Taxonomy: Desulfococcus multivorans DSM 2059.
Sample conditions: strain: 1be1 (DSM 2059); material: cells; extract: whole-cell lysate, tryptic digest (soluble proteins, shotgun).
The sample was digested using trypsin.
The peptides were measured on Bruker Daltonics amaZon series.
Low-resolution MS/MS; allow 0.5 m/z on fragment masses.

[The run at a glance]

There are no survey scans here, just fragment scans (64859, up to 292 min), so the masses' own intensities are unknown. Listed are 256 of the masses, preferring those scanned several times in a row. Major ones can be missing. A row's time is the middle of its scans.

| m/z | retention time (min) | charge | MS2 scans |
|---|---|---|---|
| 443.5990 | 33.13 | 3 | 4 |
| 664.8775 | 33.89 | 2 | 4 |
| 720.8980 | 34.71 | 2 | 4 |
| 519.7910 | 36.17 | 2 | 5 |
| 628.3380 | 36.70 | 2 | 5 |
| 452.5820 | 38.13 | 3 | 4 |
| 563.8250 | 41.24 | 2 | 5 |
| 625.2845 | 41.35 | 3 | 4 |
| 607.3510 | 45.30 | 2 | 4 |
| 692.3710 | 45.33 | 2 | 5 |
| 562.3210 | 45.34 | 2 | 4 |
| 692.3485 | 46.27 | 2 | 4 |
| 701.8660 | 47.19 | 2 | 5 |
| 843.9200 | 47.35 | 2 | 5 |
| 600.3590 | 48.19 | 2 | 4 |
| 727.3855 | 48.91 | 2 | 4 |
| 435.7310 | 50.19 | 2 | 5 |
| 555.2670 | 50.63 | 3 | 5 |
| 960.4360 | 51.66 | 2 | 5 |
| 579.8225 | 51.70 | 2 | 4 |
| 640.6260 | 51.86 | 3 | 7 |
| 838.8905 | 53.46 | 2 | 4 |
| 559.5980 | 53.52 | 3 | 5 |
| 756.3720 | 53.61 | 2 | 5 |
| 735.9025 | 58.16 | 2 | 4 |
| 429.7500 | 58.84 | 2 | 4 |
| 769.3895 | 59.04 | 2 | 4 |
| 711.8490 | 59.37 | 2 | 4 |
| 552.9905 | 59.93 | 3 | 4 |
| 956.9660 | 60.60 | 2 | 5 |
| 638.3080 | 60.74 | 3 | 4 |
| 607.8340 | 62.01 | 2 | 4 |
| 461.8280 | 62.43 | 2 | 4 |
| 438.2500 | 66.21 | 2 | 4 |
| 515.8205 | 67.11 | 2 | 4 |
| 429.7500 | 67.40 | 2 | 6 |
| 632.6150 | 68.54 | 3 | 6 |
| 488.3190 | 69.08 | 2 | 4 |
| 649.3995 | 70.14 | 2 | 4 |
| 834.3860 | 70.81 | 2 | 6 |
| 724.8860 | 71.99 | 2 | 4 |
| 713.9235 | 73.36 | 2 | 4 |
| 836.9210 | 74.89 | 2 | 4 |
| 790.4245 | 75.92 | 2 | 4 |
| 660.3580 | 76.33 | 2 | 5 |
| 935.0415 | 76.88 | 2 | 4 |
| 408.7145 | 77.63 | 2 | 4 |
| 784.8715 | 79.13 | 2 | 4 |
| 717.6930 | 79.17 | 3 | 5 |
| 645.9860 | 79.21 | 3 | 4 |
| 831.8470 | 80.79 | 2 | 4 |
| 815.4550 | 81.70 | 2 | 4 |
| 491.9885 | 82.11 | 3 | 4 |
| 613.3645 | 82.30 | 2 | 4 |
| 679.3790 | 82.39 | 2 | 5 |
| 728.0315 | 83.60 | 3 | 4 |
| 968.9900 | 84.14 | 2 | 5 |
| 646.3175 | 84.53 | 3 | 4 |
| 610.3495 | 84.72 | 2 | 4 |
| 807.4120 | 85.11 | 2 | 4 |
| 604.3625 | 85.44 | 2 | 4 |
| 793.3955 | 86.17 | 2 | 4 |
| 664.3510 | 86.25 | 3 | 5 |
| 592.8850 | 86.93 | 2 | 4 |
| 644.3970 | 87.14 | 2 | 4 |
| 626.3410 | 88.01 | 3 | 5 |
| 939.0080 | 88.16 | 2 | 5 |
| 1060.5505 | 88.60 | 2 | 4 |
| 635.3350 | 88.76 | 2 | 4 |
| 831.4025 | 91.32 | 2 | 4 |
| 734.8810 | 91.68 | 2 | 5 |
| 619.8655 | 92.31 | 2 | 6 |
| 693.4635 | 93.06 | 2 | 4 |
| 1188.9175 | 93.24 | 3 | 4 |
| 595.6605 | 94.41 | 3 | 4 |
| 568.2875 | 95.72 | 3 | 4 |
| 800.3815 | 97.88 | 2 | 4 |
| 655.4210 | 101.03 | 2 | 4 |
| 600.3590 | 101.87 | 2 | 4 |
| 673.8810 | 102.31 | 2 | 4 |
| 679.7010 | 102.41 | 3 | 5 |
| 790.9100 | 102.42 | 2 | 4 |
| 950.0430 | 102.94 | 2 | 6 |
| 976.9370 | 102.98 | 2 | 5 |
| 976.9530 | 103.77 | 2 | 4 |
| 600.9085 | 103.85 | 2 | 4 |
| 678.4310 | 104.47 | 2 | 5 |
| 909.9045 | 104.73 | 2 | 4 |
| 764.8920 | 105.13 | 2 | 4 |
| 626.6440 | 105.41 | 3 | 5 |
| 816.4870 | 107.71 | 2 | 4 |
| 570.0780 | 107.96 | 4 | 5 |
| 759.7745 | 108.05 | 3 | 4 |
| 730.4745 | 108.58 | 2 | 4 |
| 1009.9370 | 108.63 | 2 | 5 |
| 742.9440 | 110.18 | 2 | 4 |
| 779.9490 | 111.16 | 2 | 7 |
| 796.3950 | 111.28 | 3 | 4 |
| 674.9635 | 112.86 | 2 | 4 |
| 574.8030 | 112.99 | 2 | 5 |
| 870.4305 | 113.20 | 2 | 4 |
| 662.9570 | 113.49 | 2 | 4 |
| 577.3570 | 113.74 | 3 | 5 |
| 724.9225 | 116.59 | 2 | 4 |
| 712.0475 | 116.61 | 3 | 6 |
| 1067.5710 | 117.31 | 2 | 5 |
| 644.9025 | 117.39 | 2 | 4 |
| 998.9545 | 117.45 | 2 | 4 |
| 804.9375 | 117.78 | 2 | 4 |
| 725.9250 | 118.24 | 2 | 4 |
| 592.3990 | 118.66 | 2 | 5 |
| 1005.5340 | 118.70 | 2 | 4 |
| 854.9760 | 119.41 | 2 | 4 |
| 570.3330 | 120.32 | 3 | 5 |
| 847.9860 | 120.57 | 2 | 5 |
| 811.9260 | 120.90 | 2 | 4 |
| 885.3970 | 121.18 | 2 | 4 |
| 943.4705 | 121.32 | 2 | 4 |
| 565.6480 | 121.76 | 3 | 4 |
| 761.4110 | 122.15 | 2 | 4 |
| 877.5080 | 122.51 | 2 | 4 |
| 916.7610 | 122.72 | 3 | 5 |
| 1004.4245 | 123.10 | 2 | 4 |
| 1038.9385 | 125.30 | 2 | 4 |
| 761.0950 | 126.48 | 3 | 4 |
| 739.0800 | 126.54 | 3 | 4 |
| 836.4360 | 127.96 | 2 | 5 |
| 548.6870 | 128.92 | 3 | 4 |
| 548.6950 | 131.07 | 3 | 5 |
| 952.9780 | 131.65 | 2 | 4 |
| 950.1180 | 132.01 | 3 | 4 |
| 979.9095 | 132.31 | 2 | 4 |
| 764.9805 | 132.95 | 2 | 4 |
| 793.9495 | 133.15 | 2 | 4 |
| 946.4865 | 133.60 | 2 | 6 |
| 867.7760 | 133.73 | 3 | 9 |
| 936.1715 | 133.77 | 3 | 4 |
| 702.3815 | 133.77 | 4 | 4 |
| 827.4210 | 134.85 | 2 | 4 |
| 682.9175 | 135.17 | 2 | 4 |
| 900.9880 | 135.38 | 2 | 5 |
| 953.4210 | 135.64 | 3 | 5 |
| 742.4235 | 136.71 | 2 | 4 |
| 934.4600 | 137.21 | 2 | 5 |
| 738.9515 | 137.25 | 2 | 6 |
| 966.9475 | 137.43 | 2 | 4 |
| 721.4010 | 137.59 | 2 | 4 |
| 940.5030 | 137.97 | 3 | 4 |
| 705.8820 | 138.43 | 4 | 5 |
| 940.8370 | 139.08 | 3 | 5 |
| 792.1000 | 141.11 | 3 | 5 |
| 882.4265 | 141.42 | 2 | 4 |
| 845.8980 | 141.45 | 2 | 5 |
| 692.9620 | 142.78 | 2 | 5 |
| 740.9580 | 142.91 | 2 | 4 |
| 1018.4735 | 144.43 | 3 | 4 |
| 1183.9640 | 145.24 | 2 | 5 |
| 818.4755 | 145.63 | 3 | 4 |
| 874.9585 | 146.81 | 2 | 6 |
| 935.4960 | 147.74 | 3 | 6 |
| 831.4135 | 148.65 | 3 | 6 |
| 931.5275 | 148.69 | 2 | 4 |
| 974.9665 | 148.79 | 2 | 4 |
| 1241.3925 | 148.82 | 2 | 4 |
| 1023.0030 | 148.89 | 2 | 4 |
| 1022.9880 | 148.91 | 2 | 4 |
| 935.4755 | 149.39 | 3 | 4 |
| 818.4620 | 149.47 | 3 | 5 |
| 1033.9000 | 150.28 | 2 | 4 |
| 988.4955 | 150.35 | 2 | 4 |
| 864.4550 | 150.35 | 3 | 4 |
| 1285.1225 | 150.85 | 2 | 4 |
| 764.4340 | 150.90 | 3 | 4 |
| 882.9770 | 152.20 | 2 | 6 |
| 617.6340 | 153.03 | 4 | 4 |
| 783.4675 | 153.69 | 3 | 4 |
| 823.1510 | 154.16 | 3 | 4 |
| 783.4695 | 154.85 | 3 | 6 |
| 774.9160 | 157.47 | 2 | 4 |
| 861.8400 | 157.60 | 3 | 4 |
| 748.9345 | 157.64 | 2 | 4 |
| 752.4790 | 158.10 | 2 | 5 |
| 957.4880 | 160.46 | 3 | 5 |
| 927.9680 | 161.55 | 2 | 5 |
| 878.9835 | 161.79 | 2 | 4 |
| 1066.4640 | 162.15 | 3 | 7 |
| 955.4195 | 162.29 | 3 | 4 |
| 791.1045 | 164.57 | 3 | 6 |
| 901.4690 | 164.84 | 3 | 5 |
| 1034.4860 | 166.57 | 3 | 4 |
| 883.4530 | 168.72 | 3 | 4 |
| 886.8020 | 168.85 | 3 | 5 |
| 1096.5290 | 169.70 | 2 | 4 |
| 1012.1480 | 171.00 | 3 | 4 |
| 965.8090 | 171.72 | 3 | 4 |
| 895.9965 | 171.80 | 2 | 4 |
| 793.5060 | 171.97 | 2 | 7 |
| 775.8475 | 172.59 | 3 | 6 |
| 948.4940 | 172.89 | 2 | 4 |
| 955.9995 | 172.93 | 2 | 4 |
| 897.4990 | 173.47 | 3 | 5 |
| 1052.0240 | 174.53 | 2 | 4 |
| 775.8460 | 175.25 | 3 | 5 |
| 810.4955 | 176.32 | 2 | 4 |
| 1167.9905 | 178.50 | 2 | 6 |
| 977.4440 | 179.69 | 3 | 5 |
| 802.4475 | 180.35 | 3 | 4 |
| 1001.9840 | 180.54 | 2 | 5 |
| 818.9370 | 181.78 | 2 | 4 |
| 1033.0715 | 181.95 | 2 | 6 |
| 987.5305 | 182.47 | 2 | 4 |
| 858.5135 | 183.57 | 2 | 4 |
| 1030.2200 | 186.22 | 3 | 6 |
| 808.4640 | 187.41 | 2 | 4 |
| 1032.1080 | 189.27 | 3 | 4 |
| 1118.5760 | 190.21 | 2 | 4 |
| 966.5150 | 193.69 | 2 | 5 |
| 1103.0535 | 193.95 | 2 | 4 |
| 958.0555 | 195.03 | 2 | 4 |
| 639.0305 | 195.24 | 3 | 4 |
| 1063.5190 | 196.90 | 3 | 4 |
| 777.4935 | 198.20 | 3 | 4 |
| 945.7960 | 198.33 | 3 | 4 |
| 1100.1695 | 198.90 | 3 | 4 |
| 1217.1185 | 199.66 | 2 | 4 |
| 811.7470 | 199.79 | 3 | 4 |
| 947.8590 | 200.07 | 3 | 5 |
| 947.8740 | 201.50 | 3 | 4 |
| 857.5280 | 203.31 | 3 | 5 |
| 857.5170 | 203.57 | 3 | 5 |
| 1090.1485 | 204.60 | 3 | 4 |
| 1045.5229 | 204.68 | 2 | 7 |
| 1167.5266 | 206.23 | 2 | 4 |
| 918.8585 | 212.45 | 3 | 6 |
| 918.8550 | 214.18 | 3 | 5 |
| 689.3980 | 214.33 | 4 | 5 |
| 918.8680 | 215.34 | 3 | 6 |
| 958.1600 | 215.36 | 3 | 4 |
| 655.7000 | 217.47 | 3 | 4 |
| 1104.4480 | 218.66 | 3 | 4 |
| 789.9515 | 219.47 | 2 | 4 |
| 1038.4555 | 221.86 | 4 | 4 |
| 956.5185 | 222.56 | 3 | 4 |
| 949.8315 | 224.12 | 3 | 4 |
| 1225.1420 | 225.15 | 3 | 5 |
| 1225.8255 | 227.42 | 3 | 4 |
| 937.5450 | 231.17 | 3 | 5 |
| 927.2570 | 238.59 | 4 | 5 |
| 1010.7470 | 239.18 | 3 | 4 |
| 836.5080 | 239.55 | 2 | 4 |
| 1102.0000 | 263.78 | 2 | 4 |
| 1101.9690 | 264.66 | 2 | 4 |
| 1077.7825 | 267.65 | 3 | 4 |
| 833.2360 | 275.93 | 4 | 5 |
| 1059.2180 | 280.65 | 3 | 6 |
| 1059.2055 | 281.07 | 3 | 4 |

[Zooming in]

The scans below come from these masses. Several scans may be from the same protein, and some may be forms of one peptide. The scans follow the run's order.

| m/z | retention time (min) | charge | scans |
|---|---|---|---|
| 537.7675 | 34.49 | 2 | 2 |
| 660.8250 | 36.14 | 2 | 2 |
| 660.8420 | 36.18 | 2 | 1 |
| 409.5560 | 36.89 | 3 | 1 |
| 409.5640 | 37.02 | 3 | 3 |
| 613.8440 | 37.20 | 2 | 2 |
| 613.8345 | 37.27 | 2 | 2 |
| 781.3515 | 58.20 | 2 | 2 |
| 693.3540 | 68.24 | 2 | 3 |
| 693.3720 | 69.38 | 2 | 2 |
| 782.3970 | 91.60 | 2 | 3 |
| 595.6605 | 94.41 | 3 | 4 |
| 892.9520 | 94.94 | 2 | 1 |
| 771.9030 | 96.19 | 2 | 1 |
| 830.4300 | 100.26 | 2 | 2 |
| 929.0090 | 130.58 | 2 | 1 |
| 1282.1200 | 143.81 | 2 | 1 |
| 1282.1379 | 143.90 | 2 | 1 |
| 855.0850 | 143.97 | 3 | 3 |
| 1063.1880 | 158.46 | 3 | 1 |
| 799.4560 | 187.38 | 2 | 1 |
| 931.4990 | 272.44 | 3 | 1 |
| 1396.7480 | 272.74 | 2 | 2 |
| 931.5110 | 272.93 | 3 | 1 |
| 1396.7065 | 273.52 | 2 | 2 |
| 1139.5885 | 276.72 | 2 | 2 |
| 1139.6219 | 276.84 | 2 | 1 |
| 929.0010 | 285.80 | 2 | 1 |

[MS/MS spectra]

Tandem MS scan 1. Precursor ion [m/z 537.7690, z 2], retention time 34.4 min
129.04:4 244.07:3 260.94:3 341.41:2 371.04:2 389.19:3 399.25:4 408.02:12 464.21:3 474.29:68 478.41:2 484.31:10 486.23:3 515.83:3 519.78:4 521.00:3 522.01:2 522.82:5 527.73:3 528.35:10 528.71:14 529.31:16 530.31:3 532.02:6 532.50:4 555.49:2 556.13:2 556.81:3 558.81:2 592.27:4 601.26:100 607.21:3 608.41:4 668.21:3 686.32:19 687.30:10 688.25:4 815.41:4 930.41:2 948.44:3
Interpreted peaks: b2+ = 260.94 | b3+ = 389.19 | y7++ = 408.02 | y4+ = 474.29 | b4+ = 486.23 | precursor-H2O++ = 528.71 | b5+ = 601.26 | y6+ = 686.32 | y6+ 13C = 687.30
Best match: MEKPDPMAR (0.55)

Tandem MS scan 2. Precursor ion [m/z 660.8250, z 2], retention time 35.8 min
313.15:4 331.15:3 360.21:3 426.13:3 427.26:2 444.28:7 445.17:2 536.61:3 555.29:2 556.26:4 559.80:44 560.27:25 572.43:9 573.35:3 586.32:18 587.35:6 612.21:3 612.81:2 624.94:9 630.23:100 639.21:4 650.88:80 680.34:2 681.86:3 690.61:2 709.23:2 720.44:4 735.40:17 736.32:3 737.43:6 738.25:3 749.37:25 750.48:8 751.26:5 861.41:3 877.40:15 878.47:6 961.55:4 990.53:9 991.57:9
Interpreted peaks: b3-H2O+ = 313.15 | b3+ = 331.15 | y3+ = 360.21 | b4+ = 444.28 | b4+ 13C = 445.17 | b5-NH3+ = 555.29 | y9++ = 559.80 | b5+ = 572.43 | b5+ 13C = 573.35 | y5+ = 586.32 | y5+ 13C = 587.35 | b6+ = 735.40 | b6+ 13C = 736.32 | y6+ = 749.37 | y6+ 13C = 750.48 | y7+ = 877.40 | y7+ 13C = 878.47 | b8+ = 961.55 | y8+ = 990.53
Best match: SDKLQYPENAR (0.99)

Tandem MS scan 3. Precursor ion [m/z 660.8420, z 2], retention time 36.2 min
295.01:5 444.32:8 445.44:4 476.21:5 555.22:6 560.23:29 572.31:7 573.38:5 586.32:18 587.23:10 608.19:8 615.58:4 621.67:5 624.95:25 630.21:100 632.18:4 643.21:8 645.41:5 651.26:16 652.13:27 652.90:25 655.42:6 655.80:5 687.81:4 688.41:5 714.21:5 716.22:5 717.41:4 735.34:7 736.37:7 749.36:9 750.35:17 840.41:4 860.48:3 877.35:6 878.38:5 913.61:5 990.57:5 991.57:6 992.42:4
Same precursor as scan 2 and at about the same time. Recurring here: scan 2's b4+, b5+, b6+, y5+, y6+, y7+, y8+ and y9++.
Interpreted peaks: b4+ = 444.32 | b5-NH3+ = 555.22 | y9++ = 560.23 | b5+ = 572.31 | y5+ = 586.32 | precursor-H2O++ = 652.13 | b6+ = 735.34 | y6+ = 749.36 | y7-NH3+ = 860.48 | y7+ = 877.35 | y8+ = 990.57
Best match: SDKLQYPENAR (0.99)

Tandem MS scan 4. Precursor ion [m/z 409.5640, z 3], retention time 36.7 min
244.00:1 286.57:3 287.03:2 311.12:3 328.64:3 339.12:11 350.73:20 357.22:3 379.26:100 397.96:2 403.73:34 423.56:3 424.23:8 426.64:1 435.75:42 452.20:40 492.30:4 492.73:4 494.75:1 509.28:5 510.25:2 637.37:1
Interpreted peaks: y6++ = 286.57 | b3-H2O+ = 339.12 | y7++ = 350.73 | b3+ = 357.22 | y8++ = 379.26 | precursor-H2O+++ = 403.73 | y9++ = 435.75 | b4-H2O+ = 452.20 | y10++ = 492.30 | b5-H2O+ = 509.28
Best match: ENILGKPGDGAR (0.90)

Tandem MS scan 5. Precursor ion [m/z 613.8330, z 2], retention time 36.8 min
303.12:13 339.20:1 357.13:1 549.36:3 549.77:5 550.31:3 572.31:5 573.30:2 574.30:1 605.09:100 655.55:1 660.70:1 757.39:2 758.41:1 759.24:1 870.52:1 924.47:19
Interpreted peaks: y3+ = 303.12 | b3-H2O+ = 339.20 | b3+ = 357.13 | y11++ = 549.77 | y6+ = 572.31 | y6+ 13C = 573.30 | precursor-H2O++ = 605.09 | b9+ = 924.47
Best match: ENILGKPGDGAR (0.90)

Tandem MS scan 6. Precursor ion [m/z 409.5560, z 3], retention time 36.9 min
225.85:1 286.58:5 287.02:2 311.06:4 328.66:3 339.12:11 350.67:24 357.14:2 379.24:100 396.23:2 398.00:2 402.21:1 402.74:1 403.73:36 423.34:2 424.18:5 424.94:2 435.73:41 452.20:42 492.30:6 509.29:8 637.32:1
Same precursor as scan 4 and at about the same time. The peaks in common include scan 4's y6++, y7++, y8++, y9++ and y10++.
Interpreted peaks: y6++ = 286.58 | b3-H2O+ = 339.12 | y7++ = 350.67 | y8++ = 379.24 | precursor-H2O+++ = 403.73 | y9++ = 435.73 | b4-H2O+ = 452.20 | y10++ = 492.30 | b5-H2O+ = 509.29
Best match: ENILGKPGDGAR (0.90)

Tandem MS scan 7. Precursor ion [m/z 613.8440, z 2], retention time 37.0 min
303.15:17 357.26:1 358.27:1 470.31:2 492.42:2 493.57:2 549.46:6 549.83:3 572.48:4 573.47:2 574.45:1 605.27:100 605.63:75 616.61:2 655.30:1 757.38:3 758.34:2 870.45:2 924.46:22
Same precursor as scan 5 and at about the same time. Shared peaks include scan 5's b9+, y3+ and y11++.
Interpreted peaks: y3+ = 303.15 | b4+ = 470.31 | y10++ = 492.42 | y11++ = 549.46 | precursor-H2O++ = 605.27 | precursor-NH3++ = 605.63 | b6+ = 655.30 | y8+ = 757.38 | y9+ = 870.45 | b9+ = 924.46
Best match: ENILGKPGDGAR (0.99)

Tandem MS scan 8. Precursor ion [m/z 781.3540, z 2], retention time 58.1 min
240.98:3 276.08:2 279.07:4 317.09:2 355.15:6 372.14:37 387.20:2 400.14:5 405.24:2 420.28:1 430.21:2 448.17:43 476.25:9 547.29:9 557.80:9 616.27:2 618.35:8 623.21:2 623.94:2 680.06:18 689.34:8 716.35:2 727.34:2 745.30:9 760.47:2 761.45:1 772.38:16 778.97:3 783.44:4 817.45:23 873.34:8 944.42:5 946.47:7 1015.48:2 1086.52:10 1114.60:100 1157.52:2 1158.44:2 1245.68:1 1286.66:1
Interpreted peaks: y2+ = 276.08 | b4+ = 317.09 | y3-H2O+ = 387.20 | y9-H2O++ = 400.14 | y3+ = 405.24 | b5-H2O+ = 430.21 | b5+ = 448.17 | y4+ = 476.25 | y5+ = 547.29 | y12++ = 557.80 | b7+ = 616.27 | y6+ = 618.35 | y7+ = 689.34 | b8-H2O+ = 727.34 | b8+ = 745.30 | y8+ = 760.47 | y8+ 13C = 761.45 | precursor-H2O++ = 772.38 | y9+ = 817.45 | b10+ = 873.34 | b11+ = 944.42 | y10+ = 946.47 | b12+ = 1015.48 | b13+ = 1086.52 | y12+ = 1114.60 | b14+ = 1157.52 | b15+ = 1286.66
Best match: MAGGMPAEGAAAAAEEK (0.99)

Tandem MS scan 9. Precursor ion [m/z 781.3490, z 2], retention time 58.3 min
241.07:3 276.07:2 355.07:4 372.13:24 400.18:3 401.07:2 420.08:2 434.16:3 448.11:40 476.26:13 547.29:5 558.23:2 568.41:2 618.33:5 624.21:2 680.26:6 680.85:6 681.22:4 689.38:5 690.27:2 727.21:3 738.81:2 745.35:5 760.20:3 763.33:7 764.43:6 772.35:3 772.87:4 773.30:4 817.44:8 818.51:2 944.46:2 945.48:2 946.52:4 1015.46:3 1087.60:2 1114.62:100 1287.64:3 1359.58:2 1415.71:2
Same precursor as scan 8 and at about the same time. The peaks in common include scan 8's y2+, y4+, y5+, y6+, y7+, y9+, y10+ and y12+.
Interpreted peaks: y2+ = 276.07 | y8-H2O++ or y8-NH3++ = 372.13 | y9-H2O++ = 400.18 | b5+ = 448.11 | y4+ = 476.26 | y5+ = 547.29 | y6+ = 618.33 | y15++ = 680.26 | y7+ = 689.38 | y7+ 13C = 690.27 | b8+ = 745.35 | precursor-H2O++ = 772.35 | y9+ = 817.44 | y9+ 13C = 818.51 | b11+ = 944.46 | y10+ = 946.52 | b12+ = 1015.46 | y12+ = 1114.62 | y15+ = 1359.58 | b16+ = 1415.71
Best match: MAGGMPAEGAAAAAEEK (0.99)

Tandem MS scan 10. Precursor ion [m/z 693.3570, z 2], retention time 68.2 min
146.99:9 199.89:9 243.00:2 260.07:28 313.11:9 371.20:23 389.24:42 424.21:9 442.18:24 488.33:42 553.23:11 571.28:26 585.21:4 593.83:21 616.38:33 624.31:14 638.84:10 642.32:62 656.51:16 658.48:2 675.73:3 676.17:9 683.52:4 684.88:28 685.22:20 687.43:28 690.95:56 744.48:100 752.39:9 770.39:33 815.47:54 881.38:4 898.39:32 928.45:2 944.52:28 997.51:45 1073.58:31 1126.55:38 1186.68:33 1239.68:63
Interpreted peaks: y1+ = 146.99 | y2+ = 260.07 | b3+ = 313.11 | y3-H2O+ = 371.20 | y3+ = 389.24 | b4-H2O+ = 424.21 | b4+ = 442.18 | y4+ = 488.33 | b5-H2O+ = 553.23 | b5+ = 571.28 | y11++ = 593.83 | y5+ = 616.38 | b6-H2O+ = 624.31 | b6+ = 642.32 | y6+ = 687.43 | y7+ = 744.48 | b8-H2O+ = 752.39 | b8+ = 770.39 | y8+ = 815.47 | b9-NH3+ = 881.38 | b9+ = 898.39 | y9+ = 944.52 | b10+ = 997.51 | y10+ = 1073.58 | b11+ = 1126.55 | y11+ = 1186.68 | b12+ = 1239.68
Best match: AQLEEAGAQVEIK (0.99)

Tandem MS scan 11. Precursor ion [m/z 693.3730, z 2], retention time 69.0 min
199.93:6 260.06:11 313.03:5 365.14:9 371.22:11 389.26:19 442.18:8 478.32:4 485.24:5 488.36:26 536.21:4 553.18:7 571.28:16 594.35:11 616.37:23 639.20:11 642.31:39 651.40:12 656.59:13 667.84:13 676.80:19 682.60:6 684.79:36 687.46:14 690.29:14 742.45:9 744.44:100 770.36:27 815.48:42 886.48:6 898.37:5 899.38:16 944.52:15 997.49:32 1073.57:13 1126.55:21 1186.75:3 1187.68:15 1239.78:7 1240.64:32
Same precursor as scan 10. Shared peaks include that scan's y4+, y5+, y6+, y7+, y8+, y9+, y10+ and y11+.
Interpreted peaks: y2+ = 260.06 | y3-H2O+ = 371.22 | y3+ = 389.26 | b4+ = 442.18 | y4+ = 488.36 | b5-H2O+ = 553.18 | b5+ = 571.28 | y5+ = 616.37 | b6+ = 642.31 | precursor-H2O++ = 684.79 | y6+ = 687.46 | y7+ = 744.44 | b8+ = 770.36 | y8+ = 815.48 | b9+ = 898.37 | y9+ = 944.52 | b10+ = 997.49 | y10+ = 1073.57 | b11+ = 1126.55 | y11+ = 1186.75 | b12+ = 1239.78
Best match: AQLEEAGAQVEIK (0.99)

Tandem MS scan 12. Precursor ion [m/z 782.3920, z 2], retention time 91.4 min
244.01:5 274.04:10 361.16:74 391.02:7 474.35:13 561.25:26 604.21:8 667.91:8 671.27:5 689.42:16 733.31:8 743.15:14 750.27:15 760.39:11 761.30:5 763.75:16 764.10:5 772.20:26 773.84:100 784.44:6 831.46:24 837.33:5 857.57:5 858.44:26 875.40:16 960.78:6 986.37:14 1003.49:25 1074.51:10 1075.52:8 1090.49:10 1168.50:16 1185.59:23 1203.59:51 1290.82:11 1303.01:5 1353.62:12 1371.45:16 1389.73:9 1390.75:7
Interpreted peaks: b2-H2O+ = 244.01 | y2+ = 274.04 | y3+ = 361.16 | y4+ = 474.35 | y5+ = 561.25 | b5+ = 604.21 | y6-H2O+ = 671.27 | y6+ = 689.42 | b6+ = 733.31 | y7+ = 760.39 | y7+ 13C = 761.30 | y8+ = 831.46 | b8-H2O+ = 857.57 | b8-NH3+ = 858.44 | b8+ = 875.40 | b9-NH3+ = 986.37 | b9+ = 1003.49 | y10+ = 1074.51 | y10+ 13C = 1075.52 | b10+ = 1090.49 | b11-H2O+ = 1185.59 | b11+ = 1203.59 | b13+ = 1389.73 | b13+ 13C = 1390.75
Best match: NFEVNEAAQSISVR (0.99)

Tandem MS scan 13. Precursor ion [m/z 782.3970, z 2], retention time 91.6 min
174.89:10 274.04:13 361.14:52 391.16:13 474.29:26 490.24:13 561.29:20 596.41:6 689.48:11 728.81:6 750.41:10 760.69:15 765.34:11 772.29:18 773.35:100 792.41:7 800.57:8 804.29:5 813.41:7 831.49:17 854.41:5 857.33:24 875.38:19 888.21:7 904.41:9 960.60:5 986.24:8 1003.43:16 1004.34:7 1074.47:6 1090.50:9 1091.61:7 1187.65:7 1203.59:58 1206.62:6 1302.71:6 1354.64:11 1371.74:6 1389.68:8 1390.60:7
The same precursor as scan 12 and at about the same time. The peaks in common include scan 12's b13+, y2+, y3+, y4+, y5+, y6+, y8+ and y10+.
Interpreted peaks: y2+ = 274.04 | y3+ = 361.14 | b3+ = 391.16 | y4+ = 474.29 | b4+ = 490.24 | y5+ = 561.29 | y6+ = 689.48 | precursor-H2O++ = 773.35 | b7+ = 804.29 | y8-H2O+ = 813.41 | y8+ = 831.49 | b8-H2O+ = 857.33 | b8+ = 875.38 | y9+ = 960.60 | b9+ = 1003.43 | b9+ 13C = 1004.34 | y10+ = 1074.47 | b10+ = 1090.50 | b10+ 13C = 1091.61 | b11+ = 1203.59 | y12+ = 1302.71 | b13-H2O+ = 1371.74 | b13+ = 1389.68 | b13+ 13C = 1390.60
Best match: NFEVNEAAQSISVR (0.99)

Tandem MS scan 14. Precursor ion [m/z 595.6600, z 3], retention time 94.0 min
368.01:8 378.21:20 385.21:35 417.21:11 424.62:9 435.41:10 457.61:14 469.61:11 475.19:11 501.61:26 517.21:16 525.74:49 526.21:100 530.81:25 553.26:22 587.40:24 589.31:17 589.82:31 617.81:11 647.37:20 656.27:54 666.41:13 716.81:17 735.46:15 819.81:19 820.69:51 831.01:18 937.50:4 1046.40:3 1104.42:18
Interpreted peaks: b10++ = 469.61 | y4+ = 475.19 | b11++ = 526.21 | b6+ = 553.26 | precursor-H2O+++ = 589.82 | b13++ = 656.27 | y6+ = 735.46 | b16++ = 819.81 | b10+ = 937.50
Best match: LGSHASPTGELFLDNVK (0.90)

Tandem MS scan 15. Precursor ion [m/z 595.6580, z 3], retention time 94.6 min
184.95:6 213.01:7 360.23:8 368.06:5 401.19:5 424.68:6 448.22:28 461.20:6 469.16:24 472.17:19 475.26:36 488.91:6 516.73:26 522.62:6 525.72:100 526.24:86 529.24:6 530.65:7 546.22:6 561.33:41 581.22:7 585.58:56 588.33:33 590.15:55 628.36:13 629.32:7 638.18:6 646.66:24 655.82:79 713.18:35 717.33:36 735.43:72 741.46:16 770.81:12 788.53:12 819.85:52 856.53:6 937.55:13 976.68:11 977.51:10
The same precursor as scan 14. Shared peaks include scan 14's b10+, b10++, b11++, b13++, b16++, y4+ and y6+.
Interpreted peaks: y3+ = 360.23 | y7++ = 424.68 | b5-H2O+ = 448.22 | b10++ = 469.16 | y4+ = 475.26 | b11-H2O++ = 516.73 | b11++ = 525.72 | y5+ = 588.33 | b13++ = 655.82 | b14++ = 713.18 | y6+ = 735.43 | b15++ = 770.81 | b16++ = 819.85 | b10+ = 937.55
Best match: LGSHASPTGELFLDNVK (0.99)

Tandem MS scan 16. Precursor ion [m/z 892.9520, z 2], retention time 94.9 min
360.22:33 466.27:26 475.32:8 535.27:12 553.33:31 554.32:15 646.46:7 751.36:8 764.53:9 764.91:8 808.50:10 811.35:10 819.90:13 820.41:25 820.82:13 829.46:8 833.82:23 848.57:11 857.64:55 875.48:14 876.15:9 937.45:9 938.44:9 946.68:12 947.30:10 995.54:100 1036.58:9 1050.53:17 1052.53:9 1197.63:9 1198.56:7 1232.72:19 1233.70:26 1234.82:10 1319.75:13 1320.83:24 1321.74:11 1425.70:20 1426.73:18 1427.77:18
The same neutral mass as scan 15, at another charge and at about the same time. Recurring here: that scan's b10+, y3+ and y4+.
Interpreted peaks: y3+ = 360.22 | b5+ = 466.27 | y4+ = 475.32 | b6-H2O+ = 535.27 | b6+ = 553.33 | b6+ 13C = 554.32 | b8+ = 751.36 | y14++ = 764.53 | b9+ = 808.50 | y7+ = 848.57 | b10+ = 937.45 | b11+ = 1050.53 | b12+ = 1197.63 | b12+ 13C = 1198.56 | y11+ = 1232.72 | y12+ = 1319.75 | b14+ = 1425.70 | b14+ 13C = 1426.73
Best match: LGSHASPTGELFLDNVK (0.99)

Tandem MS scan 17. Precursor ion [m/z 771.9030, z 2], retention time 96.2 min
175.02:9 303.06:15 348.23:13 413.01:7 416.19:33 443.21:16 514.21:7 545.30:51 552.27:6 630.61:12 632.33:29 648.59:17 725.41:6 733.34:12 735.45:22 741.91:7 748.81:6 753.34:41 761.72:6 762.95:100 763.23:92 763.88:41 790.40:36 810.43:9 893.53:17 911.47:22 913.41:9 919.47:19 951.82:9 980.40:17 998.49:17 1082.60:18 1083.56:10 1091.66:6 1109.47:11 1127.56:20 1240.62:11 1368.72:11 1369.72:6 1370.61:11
Interpreted peaks: y1+ = 175.02 | y2+ = 303.06 | b3+ = 348.23 | y3+ = 416.19 | b4-H2O+ = 443.21 | y4+ = 545.30 | y5+ = 632.33 | a6+ = 725.41 | y6+ = 733.34 | b6-H2O+ = 735.45 | b6+ = 753.34 | precursor-H2O++ = 762.95 | y7+ = 790.40 | b7+ = 810.43 | b8-H2O+ = 893.53 | b8+ = 911.47 | y8+ = 919.47 | b9-H2O+ = 980.40 | b9+ = 998.49 | y9+ = 1082.60 | y9+ 13C = 1083.56 | b10-H2O+ = 1109.47 | b10+ = 1127.56 | b11+ = 1240.62 | b12+ = 1368.72 | b12+ 13C = 1369.72
Best match: VFTIYEGTSEIQR (0.99)

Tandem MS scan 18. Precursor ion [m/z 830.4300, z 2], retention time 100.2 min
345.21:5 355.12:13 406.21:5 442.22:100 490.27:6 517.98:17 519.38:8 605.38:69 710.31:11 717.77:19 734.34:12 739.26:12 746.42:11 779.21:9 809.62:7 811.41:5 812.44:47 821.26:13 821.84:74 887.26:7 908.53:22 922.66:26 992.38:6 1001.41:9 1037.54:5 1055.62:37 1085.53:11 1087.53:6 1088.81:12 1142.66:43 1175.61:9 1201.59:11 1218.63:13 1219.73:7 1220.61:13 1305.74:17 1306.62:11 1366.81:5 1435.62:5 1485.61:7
Interpreted peaks: y3+ = 345.21 | b4+ = 355.12 | y4+ = 442.22 | a5+ = 490.27 | y5+ = 605.38 | y13++ = 717.77 | y6+ = 734.34 | precursor-H2O++ = 821.84 | b9-H2O+ = 908.53 | y8+ = 922.66 | b10-H2O+ = 1037.54 | b10+ = 1055.62 | y9+ = 1085.53 | y10+ = 1142.66 | b11+ = 1218.63 | b11+ 13C = 1219.73 | y11+ = 1305.74 | y11+ 13C = 1306.62 | b14+ = 1485.61
Best match: ILGAYGYSTEYPVAR (0.99)

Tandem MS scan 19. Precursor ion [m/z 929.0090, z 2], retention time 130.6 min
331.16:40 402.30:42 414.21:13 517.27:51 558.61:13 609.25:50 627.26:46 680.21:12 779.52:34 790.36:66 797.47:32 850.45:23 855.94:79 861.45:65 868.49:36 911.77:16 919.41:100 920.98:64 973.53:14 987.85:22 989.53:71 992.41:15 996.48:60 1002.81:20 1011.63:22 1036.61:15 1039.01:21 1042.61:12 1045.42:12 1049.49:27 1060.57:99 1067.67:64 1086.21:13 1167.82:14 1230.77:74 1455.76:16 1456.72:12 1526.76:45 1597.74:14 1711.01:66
Interpreted peaks: y3+ = 331.16 | y4+ = 402.30 | b5+ = 414.21 | y5+ = 517.27 | b8-H2O+ = 609.25 | b8+ = 627.26 | b10-H2O+ = 779.52 | y7+ = 790.36 | b10+ = 797.47 | b11-H2O+ = 850.45 | y8+ = 861.45 | b11+ = 868.49 | precursor-NH3++ = 920.98 | y9+ = 989.53 | b12+ = 996.48 | y10-H2O+ = 1042.61 | b13-H2O+ = 1049.49 | y10+ = 1060.57 | b13+ = 1067.67 | y12+ = 1230.77 | b16+ = 1455.76 | b16+ 13C = 1456.72 | b17+ = 1526.76 | b18+ = 1597.74 | b19+ = 1711.01
Best match: LSAAAGGVGLAQAC(cam)LDAAIK (0.99)

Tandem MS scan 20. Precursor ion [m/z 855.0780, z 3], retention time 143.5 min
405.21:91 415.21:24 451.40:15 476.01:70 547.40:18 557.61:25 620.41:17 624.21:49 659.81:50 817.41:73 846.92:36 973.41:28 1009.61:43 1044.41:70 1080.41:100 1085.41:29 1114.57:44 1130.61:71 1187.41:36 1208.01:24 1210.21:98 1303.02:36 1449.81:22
Compared with scan 8, this peptide measures about 1001.52 Da heavier. Shared peaks include that scan's y3+, y4+, y5+, y9+, y12+ and y12++. Shifted by that mass: that scan's b5+ to 1449.81 (b16+ here).
Interpreted peaks: y3+ = 405.21 | y4+ = 476.01 | y5+ = 547.40 | y12++ = 557.61 | b15++ = 659.81 | y9+ = 817.41 | y18++ = 846.92 | b22++ = 973.41 | b24++ = 1044.41 | b25++ = 1080.41 | y12+ = 1114.57 | y25++ = 1130.61 | b16+ = 1449.81
Best match: FGVSAAAPVAMMAGGMPAEGAAAAAEEK (0.90)

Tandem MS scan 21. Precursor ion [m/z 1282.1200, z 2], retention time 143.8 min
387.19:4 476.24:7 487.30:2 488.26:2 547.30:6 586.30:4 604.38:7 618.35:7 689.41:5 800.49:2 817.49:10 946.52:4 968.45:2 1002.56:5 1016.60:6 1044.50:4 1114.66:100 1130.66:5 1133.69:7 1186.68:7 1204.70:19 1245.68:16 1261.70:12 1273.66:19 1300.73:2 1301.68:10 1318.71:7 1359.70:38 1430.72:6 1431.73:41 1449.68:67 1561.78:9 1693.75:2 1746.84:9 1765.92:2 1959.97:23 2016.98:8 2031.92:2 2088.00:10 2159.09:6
The same neutral mass as scan 20, in a different charge state and at about the same time. Shared peaks include that scan's b16+, y4+, y5+, y9+, y12+ and y25++.
Interpreted peaks: y3-H2O+ = 387.19 | y4+ = 476.24 | y5+ = 547.30 | b7-H2O+ = 586.30 | b7+ = 604.38 | y6+ = 618.35 | y7+ = 689.41 | y9+ = 817.49 | y10+ = 946.52 | b11+ = 1002.56 | y12+ = 1114.66 | y25++ = 1130.66 | b12+ = 1133.69 | b13-H2O+ = 1186.68 | b13+ = 1204.70 | y13+ = 1245.68 | b14+ = 1261.70 | b15-H2O+ = 1300.73 | b15-NH3+ = 1301.68 | b15+ = 1318.71 | y15+ = 1359.70 | y16+ = 1430.72 | b16-H2O+ = 1431.73 | b16+ = 1449.68 | y17+ = 1561.78 | b19+ = 1746.84 | y21+ = 1959.97 | b23+ = 2016.98 | b24+ = 2088.00 | b25+ = 2159.09
Best match: FGVSAAAPVAMMAGGMPAEGAAAAAEEK (0.99)

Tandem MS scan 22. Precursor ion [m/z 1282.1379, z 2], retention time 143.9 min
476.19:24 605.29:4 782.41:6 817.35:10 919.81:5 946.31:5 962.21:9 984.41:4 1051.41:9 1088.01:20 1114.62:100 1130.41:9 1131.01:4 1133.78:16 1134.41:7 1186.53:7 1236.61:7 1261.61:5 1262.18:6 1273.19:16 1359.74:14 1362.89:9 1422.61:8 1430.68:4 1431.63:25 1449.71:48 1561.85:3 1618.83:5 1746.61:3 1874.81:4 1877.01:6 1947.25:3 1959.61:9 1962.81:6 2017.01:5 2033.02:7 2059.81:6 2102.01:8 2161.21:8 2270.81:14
Same precursor as scan 21 and at about the same time. Shared peaks include that scan's y9+, y10+, y12+, y15+, y16+, y17+, y21+ and y25++.
Interpreted peaks: y4+ = 476.19 | b9-H2O+ = 782.41 | y9+ = 817.35 | y10+ = 946.31 | b11-H2O+ = 984.41 | y23++ = 1051.41 | y12+ = 1114.62 | y25++ = 1130.41 | b12+ = 1133.78 | b13-H2O+ = 1186.53 | b14+ = 1261.61 | precursor-H2O++ = 1273.19 | y15+ = 1359.74 | y16+ = 1430.68 | b16-H2O+ = 1431.63 | b16+ = 1449.71 | y17+ = 1561.85 | b21+ = 1874.81 | y21+ = 1959.61 | b23+ = 2017.01 | y23+ = 2102.01
Best match: FGVSAAAPVAMMAGGMPAEGAAAAAEEK (0.90)

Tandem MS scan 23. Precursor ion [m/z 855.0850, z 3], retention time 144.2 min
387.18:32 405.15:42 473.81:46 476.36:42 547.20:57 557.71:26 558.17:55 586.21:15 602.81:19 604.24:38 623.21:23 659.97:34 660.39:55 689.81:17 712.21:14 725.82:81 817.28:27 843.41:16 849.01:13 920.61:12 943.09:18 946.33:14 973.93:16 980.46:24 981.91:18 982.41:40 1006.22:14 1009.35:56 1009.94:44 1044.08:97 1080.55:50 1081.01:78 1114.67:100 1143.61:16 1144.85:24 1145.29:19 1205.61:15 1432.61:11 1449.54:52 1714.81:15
Same neutral mass as scan 21, in a different charge state and at about the same time. Shared peaks include that scan's b7+, b16+, y4+, y5+, y9+, y10+ and y12+.
Interpreted peaks: y3+ = 405.15 | y10++ = 473.81 | y4+ = 476.36 | y5+ = 547.20 | y12++ = 557.71 | b7-H2O+ = 586.21 | b13++ = 602.81 | b7+ = 604.24 | y13++ = 623.21 | b15++ = 659.97 | b16++ = 725.82 | y9+ = 817.28 | a10+ = 843.41 | precursor-H2O+++ = 849.01 | y10+ = 946.33 | b22++ = 973.93 | y21++ = 980.46 | b23++ = 1009.35 | y12+ = 1114.67 | b26++ = 1144.85 | b16+ = 1449.54
Best match: FGVSAAAPVAMMAGGMPAEGAAAAAEEK (0.90)

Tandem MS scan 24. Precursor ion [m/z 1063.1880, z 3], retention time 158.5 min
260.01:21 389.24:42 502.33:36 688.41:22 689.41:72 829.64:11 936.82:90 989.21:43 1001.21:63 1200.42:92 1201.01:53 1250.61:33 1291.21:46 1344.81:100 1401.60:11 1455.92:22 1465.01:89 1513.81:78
Interpreted peaks: y2+ = 260.01 | y3+ = 389.24 | y4+ = 502.33 | y6+ = 688.41 | b17++ = 936.82 | b22++ or b11+ = 1200.42 | b23++ = 1250.61 | b27-H2O++ = 1455.92 | b27++ = 1465.01
Best match: YIAQALVDNPDQVSVEEVEGNQTSVLELK (0.60)

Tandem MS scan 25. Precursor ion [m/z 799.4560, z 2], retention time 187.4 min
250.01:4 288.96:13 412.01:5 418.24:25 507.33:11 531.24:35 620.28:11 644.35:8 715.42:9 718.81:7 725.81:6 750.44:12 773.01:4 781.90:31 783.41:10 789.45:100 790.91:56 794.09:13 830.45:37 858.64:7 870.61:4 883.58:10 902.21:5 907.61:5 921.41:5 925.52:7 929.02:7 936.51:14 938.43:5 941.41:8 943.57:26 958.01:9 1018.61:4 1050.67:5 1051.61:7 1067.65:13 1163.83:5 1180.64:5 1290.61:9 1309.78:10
Interpreted peaks: y3+ = 418.24 | y4+ = 531.24 | y5+ = 644.35 | y6+ = 715.42 | b7-H2O+ = 750.44 | precursor-H2O++ = 790.91 | y7+ = 830.45 | b8+ = 883.58 | y8-H2O+ = 925.52 | b9-H2O+ = 936.51 | y8+ = 943.57 | b10-NH3+ = 1050.67 | b10+ = 1067.65 | b11-NH3+ = 1163.83 | b11+ = 1180.64 | b12+ = 1309.78
Best match: QALQTLIDAIIENR (0.99)

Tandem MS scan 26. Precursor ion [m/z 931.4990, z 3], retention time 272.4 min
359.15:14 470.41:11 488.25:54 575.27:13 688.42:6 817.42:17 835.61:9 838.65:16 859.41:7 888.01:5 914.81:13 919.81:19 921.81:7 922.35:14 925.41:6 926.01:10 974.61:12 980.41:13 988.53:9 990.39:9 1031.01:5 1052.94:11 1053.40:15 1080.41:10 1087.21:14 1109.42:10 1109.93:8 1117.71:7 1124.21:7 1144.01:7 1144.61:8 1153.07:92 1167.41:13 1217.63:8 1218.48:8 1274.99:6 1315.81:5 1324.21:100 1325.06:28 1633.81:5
Interpreted peaks: y3+ = 359.15 | y4+ = 488.25 | y5+ = 575.27 | y6+ = 688.42 | y7+ = 817.42 | precursor-H2O+++ = 925.41 | b18++ = 988.53 | b19++ = 1053.40 | b20++ = 1109.42 | b21-H2O++ = 1144.01 | b21++ = 1153.07 | b22++ = 1217.63
Best match: ADVTKEDVIEFIANMSVLELSELVK (0.90)

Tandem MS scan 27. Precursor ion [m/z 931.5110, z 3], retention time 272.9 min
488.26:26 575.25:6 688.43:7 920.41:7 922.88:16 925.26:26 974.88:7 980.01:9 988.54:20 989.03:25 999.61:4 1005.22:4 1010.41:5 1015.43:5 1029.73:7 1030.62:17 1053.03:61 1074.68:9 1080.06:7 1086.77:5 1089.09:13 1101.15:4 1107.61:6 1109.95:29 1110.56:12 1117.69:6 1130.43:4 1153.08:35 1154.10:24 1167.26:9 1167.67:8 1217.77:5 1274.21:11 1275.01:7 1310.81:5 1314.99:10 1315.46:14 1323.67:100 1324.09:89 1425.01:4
Same precursor as scan 26 and at about the same time. The peaks in common include scan 26's b18++, b19++, b21++, b22++, y4+, y5+ and y6+.
Interpreted peaks: y4+ = 488.26 | y5+ = 575.25 | y6+ = 688.43 | b17-H2O++ = 922.88 | b18++ = 988.54 | y9+ = 1029.73 | b19++ = 1053.03 | b20++ = 1109.95 | b21++ = 1153.08 | b22++ = 1217.77 | b23++ = 1274.21 | b24++ = 1323.67
Best match: ADVTKEDVIEFIANMSVLELSELVK (0.90)

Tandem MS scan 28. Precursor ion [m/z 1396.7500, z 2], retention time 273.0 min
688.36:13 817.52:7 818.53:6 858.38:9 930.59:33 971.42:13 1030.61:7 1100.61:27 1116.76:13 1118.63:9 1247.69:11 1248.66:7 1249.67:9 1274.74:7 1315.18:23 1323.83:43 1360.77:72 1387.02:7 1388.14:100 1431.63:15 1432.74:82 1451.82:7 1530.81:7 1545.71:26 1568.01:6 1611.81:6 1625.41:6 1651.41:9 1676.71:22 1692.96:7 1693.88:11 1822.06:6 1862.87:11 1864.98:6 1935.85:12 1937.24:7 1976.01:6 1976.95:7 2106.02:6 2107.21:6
Interpreted peaks: y6+ = 688.36 | y7+ = 817.52 | b8+ = 858.38 | y8+ = 930.59 | b9+ = 971.42 | b10+ = 1100.61 | y10+ = 1116.76 | y11+ or b11+ = 1247.69 | b24++ = 1323.83 | b12+ = 1360.77 | precursor-H2O++ = 1388.14 | b13+ = 1431.63 | y13+ = 1432.74 | b14+ or y14+ = 1545.71 | b15+ = 1676.71 | y15+ = 1692.96 | y16+ = 1822.06 | b17+ = 1862.87 | b18+ = 1976.01 | b18+ 13C = 1976.95
Best match: ADVTKEDVIEFIANMSVLELSELVK (0.99)

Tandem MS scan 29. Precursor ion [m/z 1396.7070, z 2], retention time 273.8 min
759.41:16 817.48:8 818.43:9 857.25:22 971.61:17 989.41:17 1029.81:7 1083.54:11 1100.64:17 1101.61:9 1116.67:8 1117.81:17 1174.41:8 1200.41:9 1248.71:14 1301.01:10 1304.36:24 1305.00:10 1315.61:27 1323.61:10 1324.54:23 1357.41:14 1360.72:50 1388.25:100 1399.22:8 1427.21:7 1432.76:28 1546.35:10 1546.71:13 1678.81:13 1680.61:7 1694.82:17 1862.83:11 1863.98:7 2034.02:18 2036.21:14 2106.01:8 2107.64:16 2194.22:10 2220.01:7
The same precursor as scan 28. Recurring here: that scan's b9+, b10+, b12+, b17+, b24++, y7+, y10+ and y13+.
Interpreted peaks: b7+ = 759.41 | y7+ = 817.48 | b9+ = 971.61 | y9+ = 1029.81 | b10-NH3+ = 1083.54 | b10+ = 1100.64 | b10+ 13C = 1101.61 | y10+ = 1116.67 | b24++ = 1323.61 | b12+ = 1360.72 | y13+ = 1432.76 | b17+ = 1862.83 | b17+ 13C = 1863.98 | y18+ = 2034.02
Best match: ADVTKEDVIEFIANMSVLELSELVK (0.90)

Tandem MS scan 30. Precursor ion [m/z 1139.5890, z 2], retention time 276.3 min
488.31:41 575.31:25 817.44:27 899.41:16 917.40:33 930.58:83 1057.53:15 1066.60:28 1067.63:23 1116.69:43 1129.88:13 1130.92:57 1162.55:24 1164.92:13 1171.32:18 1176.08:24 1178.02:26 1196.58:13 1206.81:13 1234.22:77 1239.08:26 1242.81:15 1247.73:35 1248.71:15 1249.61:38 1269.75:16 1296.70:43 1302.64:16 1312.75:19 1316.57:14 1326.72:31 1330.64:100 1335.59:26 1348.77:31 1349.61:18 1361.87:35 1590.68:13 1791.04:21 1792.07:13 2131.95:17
Compared with scan 29, this peptide measures about 514.24 Da lighter. Shared peaks include that scan's y7+ and y10+. Shifted by that mass: scan 29's b17+ to 1348.77 (b12+ here).
Interpreted peaks: y4+ = 488.31 | y5+ = 575.31 | y7+ = 817.44 | b8-H2O+ = 899.41 | b8+ = 917.40 | y8+ = 930.58 | y10+ = 1116.69 | precursor-H2O++ = 1130.92 | b10+ = 1162.55 | y11+ = 1247.73 | y11+ 13C = 1248.71 | b11+ = 1249.61 | b12-H2O+ = 1330.64 | b12+ = 1348.77 | b12+ 13C = 1349.61 | y12+ = 1361.87 | b14+ = 1590.68 | b16+ = 1791.04 | b16+ 13C = 1792.07
Best match: EDVIEFIANMSVLELSELVK (0.99)

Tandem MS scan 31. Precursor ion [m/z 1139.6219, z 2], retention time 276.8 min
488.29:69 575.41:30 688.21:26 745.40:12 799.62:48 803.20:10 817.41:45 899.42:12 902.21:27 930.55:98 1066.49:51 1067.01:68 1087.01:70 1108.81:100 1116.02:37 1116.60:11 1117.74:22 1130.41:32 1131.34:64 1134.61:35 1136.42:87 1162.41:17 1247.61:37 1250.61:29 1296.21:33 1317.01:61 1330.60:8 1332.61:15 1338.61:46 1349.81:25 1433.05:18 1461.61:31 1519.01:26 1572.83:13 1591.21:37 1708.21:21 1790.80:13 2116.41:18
The same precursor as scan 30. Recurring here: that scan's b10+, b16+, y4+, y5+, y7+, y8+, y10+ and y11+.
Interpreted peaks: y4+ = 488.29 | y5+ = 575.41 | y6+ = 688.21 | y7+ = 817.41 | b8-H2O+ = 899.42 | y8+ = 930.55 | y10+ = 1116.60 | precursor-H2O++ = 1130.41 | b10+ = 1162.41 | y11+ = 1247.61 | b12-H2O+ = 1330.60 | b13+ = 1461.61 | b14-H2O+ = 1572.83 | b16+ = 1790.80
Best match: EDVIEFIANMSVLELSELVK (0.90)

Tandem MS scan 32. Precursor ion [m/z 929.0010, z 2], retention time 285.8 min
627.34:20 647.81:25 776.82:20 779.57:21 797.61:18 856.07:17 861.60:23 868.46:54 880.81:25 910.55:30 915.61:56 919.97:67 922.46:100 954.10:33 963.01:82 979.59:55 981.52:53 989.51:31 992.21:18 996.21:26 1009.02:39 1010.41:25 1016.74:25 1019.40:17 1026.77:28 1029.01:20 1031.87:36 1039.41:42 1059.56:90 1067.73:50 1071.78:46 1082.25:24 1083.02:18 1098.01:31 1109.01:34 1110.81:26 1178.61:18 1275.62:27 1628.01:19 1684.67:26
The same precursor as scan 19, but 155 min later. Recurring here: that scan's b8+, b10+, b11+, b13+, y8+ and y9+.
Interpreted peaks: b8+ = 627.34 | b10-H2O+ = 779.57 | b10+ = 797.61 | y8+ = 861.60 | b11+ = 868.46 | precursor-H2O++ = 919.97 | y9+ = 989.51 | b13+ = 1067.73
Best match: LSAAAGGVGLAQAC(cam)LDAAIK (0.90)

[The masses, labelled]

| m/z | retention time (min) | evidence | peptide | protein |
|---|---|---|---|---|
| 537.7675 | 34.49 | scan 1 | MEKPDPMAR (uncertain) | YkgJ family cysteine cluster protein (S7V3U2), if the peptide is right |
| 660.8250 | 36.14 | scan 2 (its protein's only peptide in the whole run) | SDKLQYPENAR | Putative phytochrome sensor protein (S7U0C7) (rests on one peptide) |
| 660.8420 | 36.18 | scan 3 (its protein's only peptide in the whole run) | SDKLQYPENAR | Putative phytochrome sensor protein (S7U0C7) (rests on one peptide) |
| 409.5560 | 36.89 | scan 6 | ENILGKPGDGAR | Acyl-CoA dehydrogenase domain-containing protein (S7VHI5) |
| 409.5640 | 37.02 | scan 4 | ENILGKPGDGAR | Acyl-CoA dehydrogenase domain-containing protein (S7VHI5) |
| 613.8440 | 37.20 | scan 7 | ENILGKPGDGAR | Acyl-CoA dehydrogenase domain-containing protein (S7VHI5) |
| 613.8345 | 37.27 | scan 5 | ENILGKPGDGAR | Acyl-CoA dehydrogenase domain-containing protein (S7VHI5) |
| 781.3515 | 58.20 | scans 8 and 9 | MAGGMPAEGAAAAAEEK | rplL |
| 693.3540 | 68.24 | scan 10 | AQLEEAGAQVEIK | rplL |
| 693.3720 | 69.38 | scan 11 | AQLEEAGAQVEIK | rplL |
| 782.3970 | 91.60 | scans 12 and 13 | NFEVNEAAQSISVR | YkgJ family cysteine cluster protein (S7V3U2) |
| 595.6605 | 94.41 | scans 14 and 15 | LGSHASPTGELFLDNVK | Acyl-CoA dehydrogenase domain-containing protein (S7VHI5) |
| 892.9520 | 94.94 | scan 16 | LGSHASPTGELFLDNVK | Acyl-CoA dehydrogenase domain-containing protein (S7VHI5) |
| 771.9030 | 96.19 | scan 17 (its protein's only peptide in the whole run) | VFTIYEGTSEIQR | Cyclohex-1-ene-1-carbonyl-CoA dehydrogenase (S7UXQ0) (rests on one peptide) |
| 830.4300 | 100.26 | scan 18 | ILGAYGYSTEYPVAR | Acyl-CoA dehydrogenase domain-containing protein (S7VHI5) |
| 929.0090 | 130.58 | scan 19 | LSAAAGGVGLAQAC(cam)LDAAIK | Acyl-CoA dehydrogenase domain-containing protein (S7VHI5) |
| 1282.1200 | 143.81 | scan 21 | FGVSAAAPVAMMAGGMPAEGAAAAAEEK | rplL |
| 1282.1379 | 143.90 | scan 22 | FGVSAAAPVAMMAGGMPAEGAAAAAEEK | rplL |
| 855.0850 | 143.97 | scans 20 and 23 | FGVSAAAPVAMMAGGMPAEGAAAAAEEK | rplL |
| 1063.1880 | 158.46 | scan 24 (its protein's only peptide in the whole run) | YIAQALVDNPDQVSVEEVEGNQTSVLELK (uncertain) | khpA, if the peptide is right (rests on one peptide) |
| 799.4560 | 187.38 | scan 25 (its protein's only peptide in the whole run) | QALQTLIDAIIENR | Uncharacterized protein (S7U6L0) (rests on one peptide) |
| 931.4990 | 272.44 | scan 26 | ADVTKEDVIEFIANMSVLELSELVK | rplL |
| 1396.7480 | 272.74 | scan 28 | ADVTKEDVIEFIANMSVLELSELVK | rplL |
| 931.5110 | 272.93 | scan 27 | ADVTKEDVIEFIANMSVLELSELVK | rplL |
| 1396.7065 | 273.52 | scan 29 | ADVTKEDVIEFIANMSVLELSELVK | rplL |
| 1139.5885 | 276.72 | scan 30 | EDVIEFIANMSVLELSELVK | rplL |
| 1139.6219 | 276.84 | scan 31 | EDVIEFIANMSVLELSELVK | rplL |
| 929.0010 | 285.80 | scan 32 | LSAAAGGVGLAQAC(cam)LDAAIK | Acyl-CoA dehydrogenase domain-containing protein (S7VHI5) |

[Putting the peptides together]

- Scans 4, 5, 6, 7, 14, 15, 16, 18, 19 and 32: 4 peptides of Acyl-CoA dehydrogenase domain-containing protein (dsmv_3829, S7VHI5). These scans cover residues 30-46, 50-61, 72-91 and 166-180 of its 195 residues.
- Scans 8, 9, 10, 11, 20, 21, 22, 23, 26, 27, 28, 29, 30 and 31: 5 peptides of Large ribosomal subunit protein bL12 (rplL, S7T7B5). These scans cover residues 2-26, 32-59 and 116-128 of its 128 residues.